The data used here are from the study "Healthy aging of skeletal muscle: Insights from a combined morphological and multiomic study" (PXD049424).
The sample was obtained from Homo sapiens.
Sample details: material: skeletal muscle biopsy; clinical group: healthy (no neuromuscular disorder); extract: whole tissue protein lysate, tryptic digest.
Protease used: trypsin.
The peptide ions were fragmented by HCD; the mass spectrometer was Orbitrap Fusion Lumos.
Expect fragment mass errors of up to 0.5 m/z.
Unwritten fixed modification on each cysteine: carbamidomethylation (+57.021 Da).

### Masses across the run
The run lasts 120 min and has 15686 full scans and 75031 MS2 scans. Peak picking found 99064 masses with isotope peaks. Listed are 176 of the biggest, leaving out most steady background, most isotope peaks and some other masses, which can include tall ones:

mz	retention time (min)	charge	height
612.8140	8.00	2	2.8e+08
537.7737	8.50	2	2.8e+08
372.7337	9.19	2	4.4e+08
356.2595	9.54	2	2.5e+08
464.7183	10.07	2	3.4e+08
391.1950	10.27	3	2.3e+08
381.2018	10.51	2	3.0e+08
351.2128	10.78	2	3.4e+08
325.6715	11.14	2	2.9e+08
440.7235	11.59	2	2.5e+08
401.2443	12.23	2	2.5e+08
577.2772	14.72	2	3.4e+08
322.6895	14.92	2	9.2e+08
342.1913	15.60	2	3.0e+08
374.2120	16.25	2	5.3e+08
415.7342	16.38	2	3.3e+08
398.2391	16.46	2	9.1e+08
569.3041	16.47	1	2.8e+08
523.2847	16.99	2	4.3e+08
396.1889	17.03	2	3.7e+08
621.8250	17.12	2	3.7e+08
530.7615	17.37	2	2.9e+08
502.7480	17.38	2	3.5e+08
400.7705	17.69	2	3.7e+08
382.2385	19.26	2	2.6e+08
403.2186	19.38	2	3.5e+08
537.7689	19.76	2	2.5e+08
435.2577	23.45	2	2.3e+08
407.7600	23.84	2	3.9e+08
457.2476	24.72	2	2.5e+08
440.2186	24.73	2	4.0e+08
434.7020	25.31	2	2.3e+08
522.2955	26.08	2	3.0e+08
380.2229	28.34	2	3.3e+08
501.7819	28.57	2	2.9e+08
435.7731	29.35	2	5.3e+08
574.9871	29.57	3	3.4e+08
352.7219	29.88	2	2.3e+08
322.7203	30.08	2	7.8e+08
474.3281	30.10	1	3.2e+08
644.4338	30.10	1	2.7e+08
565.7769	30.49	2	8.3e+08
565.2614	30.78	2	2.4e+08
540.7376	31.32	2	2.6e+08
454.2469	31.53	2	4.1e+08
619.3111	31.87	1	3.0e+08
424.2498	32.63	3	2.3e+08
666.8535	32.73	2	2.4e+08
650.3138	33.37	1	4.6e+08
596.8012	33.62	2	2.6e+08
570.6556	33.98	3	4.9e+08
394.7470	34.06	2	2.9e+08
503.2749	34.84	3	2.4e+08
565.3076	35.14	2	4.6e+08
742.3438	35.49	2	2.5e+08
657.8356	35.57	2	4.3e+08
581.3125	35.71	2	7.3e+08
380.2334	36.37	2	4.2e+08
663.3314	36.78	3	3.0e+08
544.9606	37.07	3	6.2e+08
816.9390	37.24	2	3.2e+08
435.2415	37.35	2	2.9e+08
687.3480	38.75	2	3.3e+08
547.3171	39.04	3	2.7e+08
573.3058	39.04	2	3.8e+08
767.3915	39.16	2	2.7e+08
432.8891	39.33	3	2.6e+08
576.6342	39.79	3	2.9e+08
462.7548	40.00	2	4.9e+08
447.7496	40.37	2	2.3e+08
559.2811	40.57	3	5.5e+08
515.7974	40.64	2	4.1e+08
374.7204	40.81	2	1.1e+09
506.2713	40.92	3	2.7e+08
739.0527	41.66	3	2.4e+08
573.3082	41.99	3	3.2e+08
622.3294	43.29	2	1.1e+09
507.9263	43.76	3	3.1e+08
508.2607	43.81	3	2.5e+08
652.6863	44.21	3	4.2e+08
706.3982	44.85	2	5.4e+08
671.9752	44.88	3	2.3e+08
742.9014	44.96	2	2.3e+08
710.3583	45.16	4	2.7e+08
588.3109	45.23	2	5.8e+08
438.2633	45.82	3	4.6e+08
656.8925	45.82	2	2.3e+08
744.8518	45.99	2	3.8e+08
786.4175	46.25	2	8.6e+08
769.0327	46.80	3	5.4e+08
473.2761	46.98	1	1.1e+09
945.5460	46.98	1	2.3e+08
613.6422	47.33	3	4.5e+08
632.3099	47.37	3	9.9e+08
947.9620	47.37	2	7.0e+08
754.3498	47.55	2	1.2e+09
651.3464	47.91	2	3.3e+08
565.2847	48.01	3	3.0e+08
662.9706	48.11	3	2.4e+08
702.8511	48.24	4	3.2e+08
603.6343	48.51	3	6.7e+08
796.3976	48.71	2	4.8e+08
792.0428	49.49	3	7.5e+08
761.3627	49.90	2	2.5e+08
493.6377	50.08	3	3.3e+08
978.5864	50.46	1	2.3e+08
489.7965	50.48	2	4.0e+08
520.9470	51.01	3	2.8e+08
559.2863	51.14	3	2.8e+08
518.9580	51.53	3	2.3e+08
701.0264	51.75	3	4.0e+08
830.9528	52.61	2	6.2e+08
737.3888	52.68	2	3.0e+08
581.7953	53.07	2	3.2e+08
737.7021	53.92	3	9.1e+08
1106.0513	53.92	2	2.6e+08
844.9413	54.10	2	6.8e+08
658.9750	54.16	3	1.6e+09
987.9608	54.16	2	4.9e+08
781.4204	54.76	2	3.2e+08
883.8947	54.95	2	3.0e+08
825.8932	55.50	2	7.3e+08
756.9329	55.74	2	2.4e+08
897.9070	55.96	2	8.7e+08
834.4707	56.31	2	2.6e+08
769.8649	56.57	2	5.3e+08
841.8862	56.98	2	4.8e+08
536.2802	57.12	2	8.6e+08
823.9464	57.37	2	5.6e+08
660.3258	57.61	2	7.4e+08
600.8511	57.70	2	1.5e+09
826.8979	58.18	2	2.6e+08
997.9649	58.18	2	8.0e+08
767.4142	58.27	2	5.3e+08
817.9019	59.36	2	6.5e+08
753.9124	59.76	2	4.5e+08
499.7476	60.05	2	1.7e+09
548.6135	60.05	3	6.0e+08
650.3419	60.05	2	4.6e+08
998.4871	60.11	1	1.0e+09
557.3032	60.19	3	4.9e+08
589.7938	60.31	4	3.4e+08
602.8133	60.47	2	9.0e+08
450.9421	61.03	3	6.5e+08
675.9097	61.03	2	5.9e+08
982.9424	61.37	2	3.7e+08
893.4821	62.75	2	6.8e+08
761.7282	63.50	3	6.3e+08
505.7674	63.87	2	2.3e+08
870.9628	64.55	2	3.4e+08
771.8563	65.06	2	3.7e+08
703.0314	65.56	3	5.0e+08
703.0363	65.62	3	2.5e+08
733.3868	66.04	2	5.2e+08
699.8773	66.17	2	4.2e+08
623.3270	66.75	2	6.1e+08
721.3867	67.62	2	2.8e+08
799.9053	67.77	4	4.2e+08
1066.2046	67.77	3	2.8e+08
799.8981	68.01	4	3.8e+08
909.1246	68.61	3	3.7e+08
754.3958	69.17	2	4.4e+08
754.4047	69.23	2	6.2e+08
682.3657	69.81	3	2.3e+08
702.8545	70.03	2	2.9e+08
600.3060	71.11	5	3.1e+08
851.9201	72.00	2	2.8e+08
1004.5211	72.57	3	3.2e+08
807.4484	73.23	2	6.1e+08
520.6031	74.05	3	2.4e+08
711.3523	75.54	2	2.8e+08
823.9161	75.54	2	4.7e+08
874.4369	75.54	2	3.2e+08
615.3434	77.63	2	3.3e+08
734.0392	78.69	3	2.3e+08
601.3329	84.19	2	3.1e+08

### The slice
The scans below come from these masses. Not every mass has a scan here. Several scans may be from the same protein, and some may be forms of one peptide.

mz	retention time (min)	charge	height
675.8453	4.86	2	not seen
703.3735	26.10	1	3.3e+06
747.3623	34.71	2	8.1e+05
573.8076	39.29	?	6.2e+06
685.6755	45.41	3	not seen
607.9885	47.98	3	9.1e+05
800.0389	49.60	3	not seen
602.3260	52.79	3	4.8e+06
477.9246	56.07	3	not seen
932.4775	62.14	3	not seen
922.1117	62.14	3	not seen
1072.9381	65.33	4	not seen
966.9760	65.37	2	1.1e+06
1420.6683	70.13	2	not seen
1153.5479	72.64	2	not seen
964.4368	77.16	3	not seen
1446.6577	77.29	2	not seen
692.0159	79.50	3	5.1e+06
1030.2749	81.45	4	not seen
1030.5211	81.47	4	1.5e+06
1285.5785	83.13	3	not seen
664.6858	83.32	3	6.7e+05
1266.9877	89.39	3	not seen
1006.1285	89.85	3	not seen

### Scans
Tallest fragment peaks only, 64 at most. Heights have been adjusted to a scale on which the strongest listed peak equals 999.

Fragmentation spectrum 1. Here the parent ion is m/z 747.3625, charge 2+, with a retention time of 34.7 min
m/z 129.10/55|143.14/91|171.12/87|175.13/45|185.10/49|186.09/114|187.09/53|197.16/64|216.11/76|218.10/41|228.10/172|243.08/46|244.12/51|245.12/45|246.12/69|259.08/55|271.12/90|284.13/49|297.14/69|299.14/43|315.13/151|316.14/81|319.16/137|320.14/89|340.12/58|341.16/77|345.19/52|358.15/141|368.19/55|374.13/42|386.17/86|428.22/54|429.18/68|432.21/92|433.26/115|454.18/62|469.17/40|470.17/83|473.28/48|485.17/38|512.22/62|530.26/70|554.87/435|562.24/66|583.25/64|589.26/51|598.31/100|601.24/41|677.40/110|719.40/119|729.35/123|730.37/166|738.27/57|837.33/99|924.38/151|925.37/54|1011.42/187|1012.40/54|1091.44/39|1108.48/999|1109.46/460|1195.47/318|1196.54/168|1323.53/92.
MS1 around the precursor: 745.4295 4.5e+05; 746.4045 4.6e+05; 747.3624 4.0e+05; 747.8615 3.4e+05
Fragment annotation:
a2	143.14
b2	171.12
y1	175.13
b3	228.10
y2	246.12
a4	271.12
b4	299.14
y3	345.19
a5	358.15
b5-H2O	368.19
b5	386.17
y4	473.28
y10^2	554.87
y11-H2O^2	589.26
y11^2	598.31
y6	677.40
precursor-H2O^2	738.27
y7	837.33
y8	924.38
y8 iso1	925.37
y9	1011.42
y9 iso1	1012.40
y10-NH3	1091.44
y10	1108.48
y10 iso1	1109.46
y11	1195.47
y11 iso1	1196.54
y13	1323.53
Peptide: GLGASPSSCGFQVAR (99%)
Source protein: Synaptopodin 2-like protein (SYNPO2L, Q9H987)

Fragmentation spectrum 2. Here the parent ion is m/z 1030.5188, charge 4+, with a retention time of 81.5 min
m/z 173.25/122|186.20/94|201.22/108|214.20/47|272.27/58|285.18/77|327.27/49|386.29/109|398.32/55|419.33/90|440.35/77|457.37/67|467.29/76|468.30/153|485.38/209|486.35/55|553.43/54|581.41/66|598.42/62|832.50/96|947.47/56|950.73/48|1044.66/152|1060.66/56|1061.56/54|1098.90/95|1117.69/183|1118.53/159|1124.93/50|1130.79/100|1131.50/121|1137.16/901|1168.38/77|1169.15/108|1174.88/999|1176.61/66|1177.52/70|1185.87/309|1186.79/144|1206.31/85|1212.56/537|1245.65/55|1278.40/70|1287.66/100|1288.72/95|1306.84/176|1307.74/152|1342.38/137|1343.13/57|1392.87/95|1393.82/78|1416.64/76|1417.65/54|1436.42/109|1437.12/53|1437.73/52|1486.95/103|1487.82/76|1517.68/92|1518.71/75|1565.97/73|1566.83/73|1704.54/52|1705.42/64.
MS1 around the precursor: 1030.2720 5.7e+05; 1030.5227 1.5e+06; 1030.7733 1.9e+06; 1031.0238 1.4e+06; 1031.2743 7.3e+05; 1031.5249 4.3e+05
Fragment annotation:
a2	173.25
b2	201.22
b3	272.27
b4	386.29
y3	419.33
a5	457.37
b5-H2O	467.29
b5-NH3	468.30
b5	485.38
b5 iso1	486.35
b6-NH3	581.41
b6	598.42
y7	832.50
y8	947.47
y17^2	950.73
b22-H2O^2 or y30^3	1044.66
y9	1060.66
y31^3	1098.90
y32^3	1117.69
y20^2	1137.16
y21-H2O^2	1176.61
y21^2	1185.87
y35-H2O^3 or y35-NH3^3	1206.31
y23^2	1278.40
y11	1287.66
y11 iso1	1288.72
y24^2 or y38^3	1306.84
y25^2	1342.38
y26^2	1392.87
y27^2	1436.42
y28^2	1486.95
y13	1517.68
y13 iso1	1518.71
y30^2	1565.97
y33^2	1704.54
Peptide: SLANVILGGYGTTSTAGGKPMEISGTHTEINLDNAIDMIR at M+1 (85%)
Source protein: NAD(P) transhydrogenase, mitochondrial (NNT, Q13423)

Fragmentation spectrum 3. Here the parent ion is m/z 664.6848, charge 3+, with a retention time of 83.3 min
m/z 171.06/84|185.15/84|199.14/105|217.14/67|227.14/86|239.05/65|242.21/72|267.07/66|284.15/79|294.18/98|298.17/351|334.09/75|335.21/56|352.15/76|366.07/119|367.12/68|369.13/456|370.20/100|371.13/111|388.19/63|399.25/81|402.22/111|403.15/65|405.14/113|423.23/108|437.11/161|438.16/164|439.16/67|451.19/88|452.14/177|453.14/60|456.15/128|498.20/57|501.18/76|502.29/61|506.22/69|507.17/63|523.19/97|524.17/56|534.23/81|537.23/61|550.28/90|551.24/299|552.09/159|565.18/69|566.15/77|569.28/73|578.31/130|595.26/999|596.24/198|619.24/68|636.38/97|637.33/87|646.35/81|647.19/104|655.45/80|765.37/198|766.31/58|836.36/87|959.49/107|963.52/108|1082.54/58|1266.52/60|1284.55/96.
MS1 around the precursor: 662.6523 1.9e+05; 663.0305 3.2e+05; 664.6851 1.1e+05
Fragment annotation:
b2	171.06
y3^2	185.15
b3	284.15
y5^2	298.17
y3-NH3	352.15
y3	369.13
y3 iso1	370.20
a4	371.13
b4	399.25
b5-H2O	438.16
b5-H2O iso1	439.16
b5 or b10^2	456.15
y4	498.20
b6-H2O	551.24
b6	569.28
y5-NH3	578.31
y5	595.26
y5 iso1	596.24
y7	765.37
y8	836.36
b15-H2O	1266.52
b15	1284.55
Peptide: GLLDGLVN(+0.98)GAASSAGIPEPPR (55%)
Source protein: Synaptopodin 2-like protein (SYNPO2L, Q9H987), if the peptide is right

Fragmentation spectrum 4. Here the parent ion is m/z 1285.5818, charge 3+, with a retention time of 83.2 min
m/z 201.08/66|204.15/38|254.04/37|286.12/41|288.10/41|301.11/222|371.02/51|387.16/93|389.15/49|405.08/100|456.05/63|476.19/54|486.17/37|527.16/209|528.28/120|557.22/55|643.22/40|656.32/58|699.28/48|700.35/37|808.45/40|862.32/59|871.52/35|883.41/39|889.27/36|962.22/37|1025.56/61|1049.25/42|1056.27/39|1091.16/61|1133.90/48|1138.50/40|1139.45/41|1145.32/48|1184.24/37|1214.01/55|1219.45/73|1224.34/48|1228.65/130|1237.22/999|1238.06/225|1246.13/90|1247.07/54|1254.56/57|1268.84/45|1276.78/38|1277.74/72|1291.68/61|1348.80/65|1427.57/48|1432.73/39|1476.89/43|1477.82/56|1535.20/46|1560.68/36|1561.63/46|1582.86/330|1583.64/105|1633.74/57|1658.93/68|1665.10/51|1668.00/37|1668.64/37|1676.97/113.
Fragment annotation: -
Peptide: no confident match

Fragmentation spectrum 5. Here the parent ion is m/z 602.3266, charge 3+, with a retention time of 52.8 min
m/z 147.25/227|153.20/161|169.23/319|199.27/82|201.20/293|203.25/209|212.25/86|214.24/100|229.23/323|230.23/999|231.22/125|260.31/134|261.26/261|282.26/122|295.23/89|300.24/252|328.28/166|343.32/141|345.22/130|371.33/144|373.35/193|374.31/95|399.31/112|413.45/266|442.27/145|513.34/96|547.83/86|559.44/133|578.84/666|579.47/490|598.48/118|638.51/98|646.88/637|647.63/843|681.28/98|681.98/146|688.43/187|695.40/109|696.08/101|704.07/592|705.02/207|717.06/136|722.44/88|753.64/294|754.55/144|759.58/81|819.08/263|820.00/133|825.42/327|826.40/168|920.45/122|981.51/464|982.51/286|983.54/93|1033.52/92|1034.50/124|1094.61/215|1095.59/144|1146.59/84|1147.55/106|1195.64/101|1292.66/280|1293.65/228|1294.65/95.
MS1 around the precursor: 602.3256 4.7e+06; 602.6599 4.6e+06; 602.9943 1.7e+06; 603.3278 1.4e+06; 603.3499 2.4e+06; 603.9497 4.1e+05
Fragment annotation:
y1	147.25
b2	169.23
y2	260.31
b3-H2O	282.26
b3	300.24
y3	373.35
b4	399.31
b5	513.34
y10^2	547.83
y5 or b11^2	559.44
y16^3	578.84
y11^2	598.48
y12^2	646.88
y6	688.43
y13^2	704.07
b14^2	717.06
y14^2	753.64
y15^2	819.08
y7	825.42
y7 iso1	826.40
y9	981.51
y9 iso1	982.51
y10	1094.61
y10 iso1	1095.59
y11	1195.64
y12	1292.66
y12 iso1	1293.65
Peptide: APMVNPTLGVHEADLLK (99%)
Source protein: NAD(P) transhydrogenase, mitochondrial (NNT, Q13423)

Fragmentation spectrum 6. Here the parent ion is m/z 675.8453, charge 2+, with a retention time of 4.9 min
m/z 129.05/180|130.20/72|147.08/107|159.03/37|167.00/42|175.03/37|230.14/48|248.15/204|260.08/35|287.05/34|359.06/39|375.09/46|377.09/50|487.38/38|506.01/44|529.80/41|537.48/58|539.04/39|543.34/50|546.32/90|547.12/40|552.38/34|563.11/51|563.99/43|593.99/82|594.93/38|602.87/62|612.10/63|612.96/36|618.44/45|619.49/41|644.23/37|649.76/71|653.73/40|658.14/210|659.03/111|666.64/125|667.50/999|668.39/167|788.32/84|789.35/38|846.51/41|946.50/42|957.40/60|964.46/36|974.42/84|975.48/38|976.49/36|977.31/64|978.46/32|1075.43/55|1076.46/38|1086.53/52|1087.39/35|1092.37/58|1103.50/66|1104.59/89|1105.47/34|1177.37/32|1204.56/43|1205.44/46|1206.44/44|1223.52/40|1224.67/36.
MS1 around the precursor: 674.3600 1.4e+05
Fragment annotation:
y1-H2O	129.05
y1	147.08
y2-H2O	230.14
y2	248.15
b2	260.08
y3	377.09
y9^2 or b4-NH3	546.32
b4	563.11
b10-H2O^2	593.99
precursor-H2O^2	666.64
y7	788.32
y7 iso1	789.35
a8	946.50
b8-NH3	957.40
b8	974.42
b8 iso1	975.48
b9-NH3	1086.53
b9-NH3 iso1	1087.39
b9	1103.50
Peptide: QMFRPGKEETK (99%)
Source protein: Synaptopodin 2-like protein (SYNPO2L, Q9H987)

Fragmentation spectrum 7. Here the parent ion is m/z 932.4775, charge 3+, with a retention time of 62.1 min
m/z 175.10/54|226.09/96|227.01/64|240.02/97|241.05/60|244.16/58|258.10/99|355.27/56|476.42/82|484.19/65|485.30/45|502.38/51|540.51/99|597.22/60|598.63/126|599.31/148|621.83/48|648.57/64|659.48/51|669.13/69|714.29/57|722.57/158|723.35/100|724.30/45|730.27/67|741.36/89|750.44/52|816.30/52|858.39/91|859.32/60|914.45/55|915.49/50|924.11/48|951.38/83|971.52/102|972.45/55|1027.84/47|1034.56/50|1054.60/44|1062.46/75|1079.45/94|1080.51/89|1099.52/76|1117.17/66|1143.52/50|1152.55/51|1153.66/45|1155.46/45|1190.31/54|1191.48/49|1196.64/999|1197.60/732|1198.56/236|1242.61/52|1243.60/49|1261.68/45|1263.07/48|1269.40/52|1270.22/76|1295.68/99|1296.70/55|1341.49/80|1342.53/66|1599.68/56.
Fragment annotation:
y1	175.10
b2-H2O	240.02
b2	258.10
y4	502.38
b9^2	540.51
y10^2	598.63
y11^2	648.57
b6	741.36
y7	858.39
y7 iso1	859.32
y8	971.52
y8 iso1	972.45
b9-H2O	1062.46
y9	1099.52
y10	1196.64
y10 iso1	1197.60
y11	1295.68
y11 iso1	1296.70
b13	1599.68
Peptide: EQPEKEPELQ(+0.98)QYVPQLQNNTILR (35%); EQPEKEPELQQ(+0.98)YVPQLQNNTILR (30%); EQPEKEPELQQYVPQLQNNTILR at M+1 (15%); EQPEKEPELQQYVPQLQ(+0.98)NNTILR (10%)
Source protein: Eukaryotic translation initiation factor 3 subunit A (EIF3A, Q14152)

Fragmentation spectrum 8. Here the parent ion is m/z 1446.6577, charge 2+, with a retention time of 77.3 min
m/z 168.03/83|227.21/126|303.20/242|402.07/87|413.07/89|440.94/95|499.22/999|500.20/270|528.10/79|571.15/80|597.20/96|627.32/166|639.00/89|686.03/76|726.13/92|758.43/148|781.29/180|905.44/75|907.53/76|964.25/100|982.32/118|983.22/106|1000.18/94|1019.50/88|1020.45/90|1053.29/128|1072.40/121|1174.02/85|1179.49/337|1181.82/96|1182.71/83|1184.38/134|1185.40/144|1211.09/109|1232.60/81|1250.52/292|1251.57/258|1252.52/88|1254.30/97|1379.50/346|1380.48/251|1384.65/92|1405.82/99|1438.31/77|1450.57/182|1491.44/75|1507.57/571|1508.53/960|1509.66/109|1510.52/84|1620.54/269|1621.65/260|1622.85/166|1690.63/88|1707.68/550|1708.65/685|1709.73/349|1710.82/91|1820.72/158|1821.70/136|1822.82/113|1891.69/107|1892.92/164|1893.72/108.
Fragment annotation:
b3-H2O	168.03
y3	303.20
y4	402.07
y5	499.22
y5 iso1	500.20
y6	627.32
y7	758.43
y8	905.44
b11-H2O	982.32
b11	1000.18
y9	1019.50
b12-H2O	1053.29
y10	1179.49
b13	1184.38
y11	1250.52
y11 iso1	1251.57
y12	1379.50
y12 iso1	1380.48
b15	1384.65
y13	1450.57
y14	1507.57
y15	1620.54
y15 iso1	1621.65
y16-NH3	1690.63
y16	1707.68
y16 iso1	1708.65
y17	1820.72
y17 iso1	1821.70
y18	1891.69
Peptide: AGGAESGPEEDALSLGAEACNFMQPVGAR at M+1 (99%)
Source protein: Synaptopodin 2-like protein (SYNPO2L, Q9H987)

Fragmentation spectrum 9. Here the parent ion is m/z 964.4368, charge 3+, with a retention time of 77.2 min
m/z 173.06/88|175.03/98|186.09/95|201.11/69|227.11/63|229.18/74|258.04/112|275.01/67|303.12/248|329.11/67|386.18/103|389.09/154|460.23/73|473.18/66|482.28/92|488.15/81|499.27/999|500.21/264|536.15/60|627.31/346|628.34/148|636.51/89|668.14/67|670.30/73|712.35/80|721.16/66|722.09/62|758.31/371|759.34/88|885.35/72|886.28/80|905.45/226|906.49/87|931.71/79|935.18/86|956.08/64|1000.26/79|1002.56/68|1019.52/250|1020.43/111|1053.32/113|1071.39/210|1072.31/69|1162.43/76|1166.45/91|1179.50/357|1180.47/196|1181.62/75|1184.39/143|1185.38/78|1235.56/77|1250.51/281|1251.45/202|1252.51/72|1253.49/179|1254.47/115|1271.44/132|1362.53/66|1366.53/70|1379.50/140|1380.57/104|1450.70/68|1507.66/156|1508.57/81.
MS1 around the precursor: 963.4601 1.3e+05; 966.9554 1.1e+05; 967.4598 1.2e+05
Fragment annotation:
y1	175.03
b3	186.09
y3	303.12
b5	386.18
b6	473.18
y5-NH3	482.28
y5	499.27
y5 iso1	500.21
b12^2	536.15
y6	627.31
y6 iso1	628.34
b14^2	636.51
b16-H2O^2	712.35
b16^2	721.16
y7	758.31
y7 iso1	759.34
b10	885.35
y8	905.45
y8 iso1	906.49
b11	1000.26
y9	1019.52
y9 iso1	1020.43
b12-H2O	1053.32
b12	1071.39
b12 iso1	1072.31
y10-NH3	1162.43
b13-H2O	1166.45
y10	1179.50
y10 iso1	1180.47
b13	1184.39
b13 iso1	1185.38
y11	1250.51
y11 iso1	1251.45
y24^2 or b14-H2O	1253.49
b14	1271.44
y12-NH3	1362.53
b15-H2O	1366.53
y12	1379.50
y12 iso1	1380.57
y13	1450.70
y14	1507.66
y14 iso1	1508.57
Peptide: AGGAESGPEEDALSLGAEACNFMQPVGAR (99%)
Source protein: Synaptopodin 2-like protein (SYNPO2L, Q9H987)

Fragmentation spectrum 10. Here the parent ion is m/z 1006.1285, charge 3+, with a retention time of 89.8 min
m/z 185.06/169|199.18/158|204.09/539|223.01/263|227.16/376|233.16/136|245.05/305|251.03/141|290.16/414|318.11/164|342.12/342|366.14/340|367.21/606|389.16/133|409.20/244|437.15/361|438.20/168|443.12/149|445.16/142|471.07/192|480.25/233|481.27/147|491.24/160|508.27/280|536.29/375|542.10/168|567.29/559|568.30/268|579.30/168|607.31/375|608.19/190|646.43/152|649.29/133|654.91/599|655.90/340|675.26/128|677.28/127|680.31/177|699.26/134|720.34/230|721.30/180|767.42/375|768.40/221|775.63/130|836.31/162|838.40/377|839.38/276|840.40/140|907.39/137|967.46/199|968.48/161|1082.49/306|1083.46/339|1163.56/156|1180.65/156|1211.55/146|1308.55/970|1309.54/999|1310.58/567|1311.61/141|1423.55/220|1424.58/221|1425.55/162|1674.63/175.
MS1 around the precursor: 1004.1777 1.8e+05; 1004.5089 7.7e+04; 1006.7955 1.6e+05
Fragment annotation:
y2	204.09
b3	290.16
y3	367.21
a4	409.20
b4	437.15
y4	480.25
a5	508.27
b5	536.29
y5	567.29
y5 iso1	568.30
a6	579.30
b6	607.31
b6 iso1	608.19
y12^2	654.91
y6	680.31
b7	720.34
y7	767.42
y7 iso1	768.40
y8	838.40
y9	967.46
y10	1082.49
b11	1180.65
y11	1211.55
y12	1308.55
y12 iso1	1309.54
y13	1423.55
y13 iso1	1424.58
Peptide: AAFFVALDEESYSYDPEDEASLSLYGK (99%)
Source protein: Carnitine O-palmitoyltransferase 1, muscle isoform (CPT1B, Q92523)

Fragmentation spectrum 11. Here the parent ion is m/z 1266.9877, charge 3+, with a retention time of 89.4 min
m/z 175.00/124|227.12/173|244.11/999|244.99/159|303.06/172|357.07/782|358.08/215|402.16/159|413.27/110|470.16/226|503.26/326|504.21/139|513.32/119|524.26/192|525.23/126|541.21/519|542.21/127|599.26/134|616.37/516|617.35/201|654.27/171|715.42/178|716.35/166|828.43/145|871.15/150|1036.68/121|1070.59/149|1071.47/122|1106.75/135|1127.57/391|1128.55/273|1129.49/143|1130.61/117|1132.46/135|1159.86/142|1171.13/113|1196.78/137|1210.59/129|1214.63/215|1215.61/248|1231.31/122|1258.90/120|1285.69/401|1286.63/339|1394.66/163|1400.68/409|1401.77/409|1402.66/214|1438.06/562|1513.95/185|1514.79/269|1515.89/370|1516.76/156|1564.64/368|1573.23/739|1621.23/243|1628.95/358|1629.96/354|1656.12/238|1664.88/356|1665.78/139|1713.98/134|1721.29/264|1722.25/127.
Fragment annotation:
y1	175.00
b2	244.11
y2	303.06
b3	357.07
b3 iso1	358.08
y3	402.16
b8^2	413.27
b4	470.16
y4	503.26
y4 iso1	504.21
b5-NH3	524.26
b5	541.21
b5 iso1	542.21
y5-NH3	599.26
y5	616.37
y5 iso1	617.35
b6	654.27
y6	715.42
y7	828.43
y9	1070.59
y9 iso1	1071.47
y10	1127.57
y10 iso1	1128.55
y11	1214.63
y12	1285.69
y12 iso1	1286.63
y26^2	1394.66
y13	1400.68
y13 iso1	1401.77
y27^2	1438.06
y29^2	1515.89
y30^2	1573.23
y31^2	1628.95
y32^2	1664.88
y16	1713.98
y33^2	1721.29
Peptide: DQLLAINGVSCTN(+0.98)LSHASAMSLIDASGNQLVLTVQR at M+1 (50%); DQLLAINGVSCTNLSHASAMSLIDASGNQLVLTVQR at M+2 (20%); DQLLAIN(+0.98)GVSCTNLSHASAMSLIDASGNQLVLTVQR at M+1 (10%); DQLLAINGVSCTNLSHASAMSLIDASGN(+0.98)QLVLTVQR at M+1 (5%)
Source protein: Synaptopodin 2-like protein (SYNPO2L, Q9H987)

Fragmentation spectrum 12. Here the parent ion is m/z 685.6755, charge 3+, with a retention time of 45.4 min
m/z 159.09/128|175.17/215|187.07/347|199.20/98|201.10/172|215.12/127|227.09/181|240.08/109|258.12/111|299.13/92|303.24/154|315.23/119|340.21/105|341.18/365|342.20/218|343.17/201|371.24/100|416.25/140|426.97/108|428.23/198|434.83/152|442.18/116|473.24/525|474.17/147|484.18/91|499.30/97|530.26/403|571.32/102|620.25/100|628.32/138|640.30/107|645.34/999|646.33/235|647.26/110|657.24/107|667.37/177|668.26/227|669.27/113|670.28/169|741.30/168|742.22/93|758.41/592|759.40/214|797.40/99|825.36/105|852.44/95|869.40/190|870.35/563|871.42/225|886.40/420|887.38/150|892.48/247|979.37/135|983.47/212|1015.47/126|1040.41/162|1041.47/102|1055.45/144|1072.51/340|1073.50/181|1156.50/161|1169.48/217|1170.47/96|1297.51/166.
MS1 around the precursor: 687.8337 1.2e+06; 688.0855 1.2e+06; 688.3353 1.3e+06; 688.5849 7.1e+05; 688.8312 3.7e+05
Fragment annotation:
y1	175.17
y2	303.24
b7^2	371.24
y3	416.25
y4	530.26
y5-NH3	628.32
b12-H2O^2	640.30
y5	645.34
y5 iso1	646.33
b6	670.28
b7	741.30
b7 iso1	742.22
y6	758.41
y6 iso1	759.40
b8-H2O	852.44
y7-NH3	869.40
b8	870.35
b8 iso1	871.42
y7	886.40
y7 iso1	887.38
b9	983.47
y8	1015.47
b10	1040.41
b10 iso1	1041.47
y9-NH3	1055.45
y9	1072.51
y9 iso1	1073.50
b11	1169.48
b11 iso1	1170.47
b12	1297.51
Peptide: KHADSMAELGEQIDNLQR (90%)
Source protein: Myosin-8 (MYH8, P13535)

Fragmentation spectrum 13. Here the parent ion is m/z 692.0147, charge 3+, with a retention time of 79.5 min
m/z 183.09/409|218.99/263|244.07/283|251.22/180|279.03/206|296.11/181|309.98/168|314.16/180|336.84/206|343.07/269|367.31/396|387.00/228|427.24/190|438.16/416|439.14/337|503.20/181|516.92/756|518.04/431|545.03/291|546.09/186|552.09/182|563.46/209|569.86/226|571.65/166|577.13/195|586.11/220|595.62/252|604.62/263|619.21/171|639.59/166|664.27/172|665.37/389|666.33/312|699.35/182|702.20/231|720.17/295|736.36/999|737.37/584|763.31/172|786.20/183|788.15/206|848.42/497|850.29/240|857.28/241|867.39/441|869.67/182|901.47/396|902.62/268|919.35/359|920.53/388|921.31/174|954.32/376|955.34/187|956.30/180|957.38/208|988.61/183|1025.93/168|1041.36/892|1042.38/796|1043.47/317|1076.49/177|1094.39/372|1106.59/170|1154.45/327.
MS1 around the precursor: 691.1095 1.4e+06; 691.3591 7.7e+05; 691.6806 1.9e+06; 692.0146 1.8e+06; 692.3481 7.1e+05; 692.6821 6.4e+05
Fragment annotation:
b2-H2O	183.09
b3-H2O	296.11
y2	309.98
b3	314.16
y3	367.31
y4	438.16
b10^2	516.92
y6	665.37
y7	736.36
y7 iso1	737.37
b8	848.42
y8-NH3	850.29
y8	867.39
b9-H2O	901.47
b9-H2O iso1	902.62
b9	919.35
y9	954.32
y9 iso1	955.34
y10	1041.36
y11	1154.45
Peptide: VTIAQGYDALSSMANIAGYK at M+1 (90%)
Source protein: NAD(P) transhydrogenase, mitochondrial (NNT, Q13423)

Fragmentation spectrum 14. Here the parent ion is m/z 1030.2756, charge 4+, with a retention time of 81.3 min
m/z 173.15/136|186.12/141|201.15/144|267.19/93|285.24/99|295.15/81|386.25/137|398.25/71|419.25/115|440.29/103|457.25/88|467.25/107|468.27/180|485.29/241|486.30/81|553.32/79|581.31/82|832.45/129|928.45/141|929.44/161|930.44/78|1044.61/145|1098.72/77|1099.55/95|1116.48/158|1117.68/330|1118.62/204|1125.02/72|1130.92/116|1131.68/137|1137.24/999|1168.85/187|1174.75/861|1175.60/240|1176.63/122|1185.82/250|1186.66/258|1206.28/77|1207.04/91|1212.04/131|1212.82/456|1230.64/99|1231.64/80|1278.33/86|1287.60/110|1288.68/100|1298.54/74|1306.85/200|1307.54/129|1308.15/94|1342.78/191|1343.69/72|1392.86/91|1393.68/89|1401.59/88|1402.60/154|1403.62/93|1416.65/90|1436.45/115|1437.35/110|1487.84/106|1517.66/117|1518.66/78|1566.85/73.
Fragment annotation:
a2	173.15
b2	201.15
b4	386.25
y3	419.25
a5	457.25
b5-H2O	467.25
b5-NH3	468.27
b5	485.29
b5 iso1	486.30
b6-NH3	581.31
y7	832.45
y8-H2O	929.44
b22-H2O^2 or y30^3	1044.61
y31^3	1098.72
y32^3	1117.68
y20^2	1137.24
y10	1174.75
y10 iso1	1175.60
y21^2	1185.82
y35^3	1212.04
b13-NH3	1230.64
b13-NH3 iso1	1231.64
y23^2	1278.33
y11	1287.60
y11 iso1	1288.68
y24^2 or y38^3	1306.85
y26^2	1392.86
y12	1416.65
y27^2	1436.45
y13	1517.66
y13 iso1	1518.66
Peptide: SLANVILGGYGTTSTAGGKPMEISGTHTEINLDNAIDMIR (90%)
Source protein: NAD(P) transhydrogenase, mitochondrial (NNT, Q13423)

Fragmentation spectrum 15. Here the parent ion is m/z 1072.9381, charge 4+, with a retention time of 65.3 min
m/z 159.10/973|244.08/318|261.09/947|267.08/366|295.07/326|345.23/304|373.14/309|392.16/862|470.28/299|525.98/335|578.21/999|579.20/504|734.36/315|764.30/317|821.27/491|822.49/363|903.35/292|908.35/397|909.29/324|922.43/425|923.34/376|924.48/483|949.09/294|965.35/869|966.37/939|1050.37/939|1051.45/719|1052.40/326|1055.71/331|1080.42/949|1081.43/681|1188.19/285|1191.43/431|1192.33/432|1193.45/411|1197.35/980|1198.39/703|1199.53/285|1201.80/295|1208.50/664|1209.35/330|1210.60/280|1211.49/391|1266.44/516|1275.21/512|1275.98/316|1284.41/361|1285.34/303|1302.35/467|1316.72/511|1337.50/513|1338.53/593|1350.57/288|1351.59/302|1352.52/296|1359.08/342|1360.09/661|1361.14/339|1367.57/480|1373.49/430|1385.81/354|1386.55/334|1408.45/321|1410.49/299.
Fragment annotation:
Imm-W	159.10
y2	261.09
a2	267.08
b2	295.07
y3	392.16
y4	578.21
y4 iso1	579.20
b6	734.36
y5	764.30
y6	821.27
y7	908.35
b8	922.43
y8	965.35
b9	1050.37
b9 iso1	1051.45
y9	1080.42
y9 iso1	1081.43
b20-H2O^2 or b20-NH3^2	1201.80
y10	1208.50
y10 iso1	1209.35
b21^2	1275.21
b11	1284.41
b11 iso1	1285.34
y11	1337.50
y23^2	1359.08
b12-H2O	1367.57
y12	1408.45
Peptide: FFTSHNGMQFSTWDNDNDKFEGNCAEQDGSGWWMNK at M+1 (55%); FFTSHN(+0.98)GMQFSTWDNDNDKFEGNCAEQDGSGWWMNK (10%); FFTSHNGMQ(+0.98)FSTWDNDNDKFEGNCAEQDGSGWWMNK (10%); FFTSHNGMQFSTWDNDNDKFEGN(+0.98)CAEQDGSGWWMNK (5%)
Source protein: Fibrinogen gamma chain (FGG, P02679), if the peptide is right

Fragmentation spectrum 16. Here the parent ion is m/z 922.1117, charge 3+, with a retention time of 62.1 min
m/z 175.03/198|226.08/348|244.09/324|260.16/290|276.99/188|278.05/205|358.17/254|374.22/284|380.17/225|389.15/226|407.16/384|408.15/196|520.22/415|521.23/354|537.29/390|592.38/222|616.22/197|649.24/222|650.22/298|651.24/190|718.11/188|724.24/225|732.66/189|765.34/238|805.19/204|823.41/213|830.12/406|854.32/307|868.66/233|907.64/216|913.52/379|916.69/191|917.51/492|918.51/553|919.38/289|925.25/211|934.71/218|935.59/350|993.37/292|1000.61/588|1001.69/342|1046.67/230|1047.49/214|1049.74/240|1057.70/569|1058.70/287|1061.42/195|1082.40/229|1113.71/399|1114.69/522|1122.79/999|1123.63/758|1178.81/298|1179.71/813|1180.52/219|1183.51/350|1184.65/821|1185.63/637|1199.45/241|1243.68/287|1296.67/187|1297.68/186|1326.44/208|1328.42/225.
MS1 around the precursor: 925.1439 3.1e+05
Fragment annotation:
y2	260.16
y3	374.22
b3-H2O	389.15
b3	407.16
b4	520.22
y4	537.29
b5	649.24
y5	650.22
y16^2	935.59
b19^2	1114.69
y19^2	1122.79
y20^2	1179.71
y21^2	1243.68
Peptide: YDKIEDMAM(+15.99)MTHLHEPGVLYNLK (45%); YDKIEDM(+15.99)AMMTHLHEPGVLYNLK (25%); YDKIEDMAMMTHLHEP(+15.99)GVLYNLK (15%); YDKIEDMAMM(+15.99)THLHEPGVLYNLK (10%)
Source protein: Myosin-8 (MYH8, P13535)

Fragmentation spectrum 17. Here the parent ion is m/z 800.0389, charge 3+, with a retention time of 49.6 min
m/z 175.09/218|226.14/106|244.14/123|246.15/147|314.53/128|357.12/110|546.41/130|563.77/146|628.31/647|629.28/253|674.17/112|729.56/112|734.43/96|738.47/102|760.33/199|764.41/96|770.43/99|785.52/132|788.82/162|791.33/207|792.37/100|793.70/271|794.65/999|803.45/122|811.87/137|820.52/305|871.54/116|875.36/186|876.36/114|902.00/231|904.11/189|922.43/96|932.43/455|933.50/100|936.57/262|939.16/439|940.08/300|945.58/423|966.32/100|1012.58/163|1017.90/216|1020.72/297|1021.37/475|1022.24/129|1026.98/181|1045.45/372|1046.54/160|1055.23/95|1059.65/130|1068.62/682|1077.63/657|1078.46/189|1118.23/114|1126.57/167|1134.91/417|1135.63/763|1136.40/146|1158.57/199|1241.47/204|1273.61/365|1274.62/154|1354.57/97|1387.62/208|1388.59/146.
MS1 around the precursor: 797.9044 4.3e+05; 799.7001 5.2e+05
Fragment annotation:
y1	175.09
b3-H2O	226.14
b3	244.14
y17-H2O^2	1068.62
y17^2	1077.63
y18^2	1134.91
y10	1241.47
Peptide: GADDDRPSWRNTDDDRPPRR at M+1 (50%)
Source protein: Eukaryotic translation initiation factor 3 subunit A (EIF3A, Q14152), if the peptide is right

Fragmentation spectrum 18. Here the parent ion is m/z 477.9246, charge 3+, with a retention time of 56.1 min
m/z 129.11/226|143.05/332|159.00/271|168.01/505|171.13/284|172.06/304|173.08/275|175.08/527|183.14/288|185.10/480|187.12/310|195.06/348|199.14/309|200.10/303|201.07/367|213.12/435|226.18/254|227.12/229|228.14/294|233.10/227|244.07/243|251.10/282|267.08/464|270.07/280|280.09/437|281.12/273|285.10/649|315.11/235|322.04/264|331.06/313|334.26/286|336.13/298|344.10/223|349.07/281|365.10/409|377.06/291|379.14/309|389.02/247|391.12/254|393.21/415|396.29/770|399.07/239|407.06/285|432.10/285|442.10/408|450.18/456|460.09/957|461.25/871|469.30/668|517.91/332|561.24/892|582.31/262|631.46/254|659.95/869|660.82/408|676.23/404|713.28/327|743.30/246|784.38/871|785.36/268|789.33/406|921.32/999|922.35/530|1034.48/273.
Fragment annotation:
a2	143.05
b2	171.13
y1	175.08
b3-H2O	267.08
b3	285.10
y3	469.30
y8^2	517.91
y4	582.31
y10^2	631.46
y11^2	659.95
y5	713.28
y6	784.38
y6 iso1	785.36
y7	921.32
y7 iso1	922.35
y8	1034.48
Peptide: LGNIIHAMIMYR (99%)
Source protein: Carnitine O-palmitoyltransferase 1, muscle isoform (CPT1B, Q92523)

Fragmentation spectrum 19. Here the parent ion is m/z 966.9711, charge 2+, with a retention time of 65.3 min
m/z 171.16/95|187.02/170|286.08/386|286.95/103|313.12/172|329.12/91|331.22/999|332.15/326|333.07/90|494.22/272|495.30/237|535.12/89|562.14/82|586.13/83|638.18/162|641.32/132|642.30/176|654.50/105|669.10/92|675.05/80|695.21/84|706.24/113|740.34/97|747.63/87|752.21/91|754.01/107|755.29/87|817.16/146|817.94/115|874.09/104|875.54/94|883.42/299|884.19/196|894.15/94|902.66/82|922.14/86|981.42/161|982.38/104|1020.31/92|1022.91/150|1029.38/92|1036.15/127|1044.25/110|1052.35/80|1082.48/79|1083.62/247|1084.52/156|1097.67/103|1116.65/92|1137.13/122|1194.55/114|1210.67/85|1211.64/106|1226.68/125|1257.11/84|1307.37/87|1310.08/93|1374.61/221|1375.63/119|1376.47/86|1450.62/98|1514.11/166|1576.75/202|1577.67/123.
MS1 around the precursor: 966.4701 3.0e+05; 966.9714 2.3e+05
Fragment annotation:
b2	171.16
b3	286.08
y3-H2O	313.12
a4	329.12
y3	331.22
y4	494.22
y5	641.32
y7	883.42
y9	1083.62
y9 iso1	1084.52
y10-NH3	1194.55
y10	1211.64
y11	1374.61
y11 iso1	1375.63
y13	1576.75
y13 iso1	1577.67
Peptide: GIDASDYQTVQ(+0.98)IFYPSK (80%)
Source protein: Prolyl endopeptidase (PREP, P48147), if the peptide is right

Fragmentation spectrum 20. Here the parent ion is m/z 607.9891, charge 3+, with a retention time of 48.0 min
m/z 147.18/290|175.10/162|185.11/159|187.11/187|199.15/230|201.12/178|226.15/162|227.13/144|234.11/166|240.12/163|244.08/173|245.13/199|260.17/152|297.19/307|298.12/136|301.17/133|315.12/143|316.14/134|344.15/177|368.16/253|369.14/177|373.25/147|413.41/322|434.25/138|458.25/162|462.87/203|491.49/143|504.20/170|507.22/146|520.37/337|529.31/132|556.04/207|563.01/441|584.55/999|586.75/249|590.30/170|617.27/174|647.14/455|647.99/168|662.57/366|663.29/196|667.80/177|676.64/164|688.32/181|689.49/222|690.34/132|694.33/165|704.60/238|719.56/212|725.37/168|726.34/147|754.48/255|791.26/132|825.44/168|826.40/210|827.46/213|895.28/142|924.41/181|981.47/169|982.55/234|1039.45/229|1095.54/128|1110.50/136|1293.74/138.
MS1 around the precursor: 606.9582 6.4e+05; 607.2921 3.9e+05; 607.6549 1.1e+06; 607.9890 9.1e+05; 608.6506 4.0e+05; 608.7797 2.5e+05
Fragment annotation:
y1	147.18
b2	185.11
y3^2	187.11
y2	260.17
y3	373.25
y7^2	413.41
y8^2	462.87
y9^2	491.49
y16^3	584.55
y12^2	647.14
b13^2	667.80
y6	688.32
y13^2	704.60
b14^2	725.37
y7	825.44
y8	924.41
y9	981.47
Peptide: AP(+15.99)MVN(+0.98)PTLGVHEADLLK (20%); APM(+15.99)VN(+0.98)PTLGVHEADLLK (20%)
Source protein: NAD(P) transhydrogenase, mitochondrial (NNT, Q13423), if the peptide is right

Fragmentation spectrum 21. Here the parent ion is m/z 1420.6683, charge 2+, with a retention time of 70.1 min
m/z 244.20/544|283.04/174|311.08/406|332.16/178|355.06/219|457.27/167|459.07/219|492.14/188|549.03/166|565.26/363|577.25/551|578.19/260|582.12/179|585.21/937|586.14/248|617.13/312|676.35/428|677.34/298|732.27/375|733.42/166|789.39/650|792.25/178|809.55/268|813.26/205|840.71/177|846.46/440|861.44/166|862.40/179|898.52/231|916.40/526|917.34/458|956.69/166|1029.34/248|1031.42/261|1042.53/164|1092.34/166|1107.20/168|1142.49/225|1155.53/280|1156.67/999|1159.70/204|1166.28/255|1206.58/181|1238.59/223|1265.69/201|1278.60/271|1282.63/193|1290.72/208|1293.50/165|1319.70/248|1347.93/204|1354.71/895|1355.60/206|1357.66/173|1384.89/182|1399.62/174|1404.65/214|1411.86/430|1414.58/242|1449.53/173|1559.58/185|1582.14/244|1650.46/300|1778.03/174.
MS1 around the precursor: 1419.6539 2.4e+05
Fragment annotation:
y2	244.20
b4	577.25
b4 iso1	578.19
y5	585.21
y5 iso1	586.14
b5	676.35
y6	732.27
y6 iso1	733.42
b6	789.39
b7	846.46
y7	861.44
y9	1092.34
y23-H2O^2	1354.71
Peptide: LYYHVLGTDQSEDILCAEFPDEPK at M+1 (85%); LYYHVLGTDQ(+0.98)SEDILCAEFPDEPK (5%)
Source protein: Prolyl endopeptidase (PREP, P48147)

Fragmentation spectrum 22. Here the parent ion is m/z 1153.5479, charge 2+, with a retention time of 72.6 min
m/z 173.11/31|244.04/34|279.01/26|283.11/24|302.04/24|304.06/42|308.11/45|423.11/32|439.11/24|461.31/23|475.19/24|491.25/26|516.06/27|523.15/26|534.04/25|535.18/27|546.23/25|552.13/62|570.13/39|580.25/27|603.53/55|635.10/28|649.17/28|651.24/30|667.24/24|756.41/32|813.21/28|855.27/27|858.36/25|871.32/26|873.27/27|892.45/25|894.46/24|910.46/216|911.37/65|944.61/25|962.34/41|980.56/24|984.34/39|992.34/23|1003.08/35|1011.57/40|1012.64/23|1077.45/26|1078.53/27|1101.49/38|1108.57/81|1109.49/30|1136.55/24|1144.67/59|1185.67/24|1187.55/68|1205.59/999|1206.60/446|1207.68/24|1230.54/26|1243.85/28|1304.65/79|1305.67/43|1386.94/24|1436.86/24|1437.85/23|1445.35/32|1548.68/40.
Fragment annotation:
b2	173.11
y2	244.04
b3	304.06
a4	423.11
y5	475.19
y6	546.23
y8	756.41
b7-H2O	855.27
b7	873.27
y10-H2O	892.45
y10	910.46
y10 iso1	911.37
b8-H2O	984.34
y11	1011.57
y11 iso1	1012.64
b9	1101.49
y12	1108.57
y12 iso1	1109.49
precursor-H2O^2	1144.67
y13-H2O	1187.55
y13	1205.59
y13 iso1	1206.60
y14	1304.65
y14 iso1	1305.67
y16	1548.68
Peptide: TAMFCFDEVPPTPGPIASGSPK (99%)
Source protein: Synaptopodin 2-like protein (SYNPO2L, Q9H987)

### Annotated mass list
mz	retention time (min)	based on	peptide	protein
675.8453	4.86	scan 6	QMFRPGKEETK	SYNPO2L
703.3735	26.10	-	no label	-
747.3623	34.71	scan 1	GLGASPSSCGFQVAR	SYNPO2L
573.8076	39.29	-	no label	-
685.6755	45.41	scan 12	KHADSMAELGEQIDNLQR	MYH8
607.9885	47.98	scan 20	AP(+15.99)MVN(+0.98)PTLGVHEADLLK (only a guess)	NNT, if the peptide is right
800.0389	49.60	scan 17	GADDDRPSWRNTDDDRPPRR at M+1 (only a guess)	EIF3A, if the peptide is right
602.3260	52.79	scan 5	APMVNPTLGVHEADLLK	NNT
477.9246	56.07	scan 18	LGNIIHAMIMYR	CPT1B
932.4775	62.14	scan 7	EQPEKEPELQ(+0.98)QYVPQLQNNTILR (modification uncertain)	EIF3A
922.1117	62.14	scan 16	YDKIEDMAM(+15.99)MTHLHEPGVLYNLK (site uncertain)	MYH8
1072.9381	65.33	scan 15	FFTSHNGMQFSTWDNDNDKFEGNCAEQDGSGWWMNK at M+1 (uncertain)	FGG, if the peptide is right
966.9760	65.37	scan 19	GIDASDYQTVQ(+0.98)IFYPSK (uncertain)	PREP, if the peptide is right
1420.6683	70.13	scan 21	LYYHVLGTDQSEDILCAEFPDEPK at M+1	PREP
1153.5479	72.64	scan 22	TAMFCFDEVPPTPGPIASGSPK	SYNPO2L
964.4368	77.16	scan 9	AGGAESGPEEDALSLGAEACNFMQPVGAR	SYNPO2L
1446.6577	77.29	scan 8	AGGAESGPEEDALSLGAEACNFMQPVGAR at M+1	SYNPO2L
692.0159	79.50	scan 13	VTIAQGYDALSSMANIAGYK at M+1	NNT
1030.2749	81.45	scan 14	SLANVILGGYGTTSTAGGKPMEISGTHTEINLDNAIDMIR	NNT
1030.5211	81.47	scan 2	SLANVILGGYGTTSTAGGKPMEISGTHTEINLDNAIDMIR at M+1	NNT
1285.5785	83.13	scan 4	no label	-
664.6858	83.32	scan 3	GLLDGLVN(+0.98)GAASSAGIPEPPR (uncertain)	SYNPO2L, if the peptide is right
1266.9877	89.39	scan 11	DQLLAINGVSCTN(+0.98)LSHASAMSLIDASGNQLVLTVQR at M+1 (uncertain)	SYNPO2L
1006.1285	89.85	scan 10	AAFFVALDEESYSYDPEDEASLSLYGK	CPT1B

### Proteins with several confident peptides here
- Scans 1, 6, 8, 9, 11 and 22: 5 peptides of Synaptopodin 2-like protein (SYNPO2L, Q9H987). These scans cover residues 51-86, 635-645, 665-693, 859-880 and 941-955 of its 977 residues. Scan 3 may belong here too.
- Scans 2, 5, 13 and 14: 3 peptides of NAD(P) transhydrogenase, mitochondrial (NNT, Q13423). These scans cover residues 130-146, 183-202 and 883-922 of its 1086 residues. Scan 20 may belong here too.
- Scans 10 and 18: 2 peptides of Carnitine O-palmitoyltransferase 1, muscle isoform (CPT1B, Q92523). These scans cover residues 274-285 and 415-441 of its 772 residues.
- Scans 12 and 16: 2 peptides of Myosin-8 (MYH8, P13535). These scans cover residues 87-109 and 1198-1215 of its 1937 residues.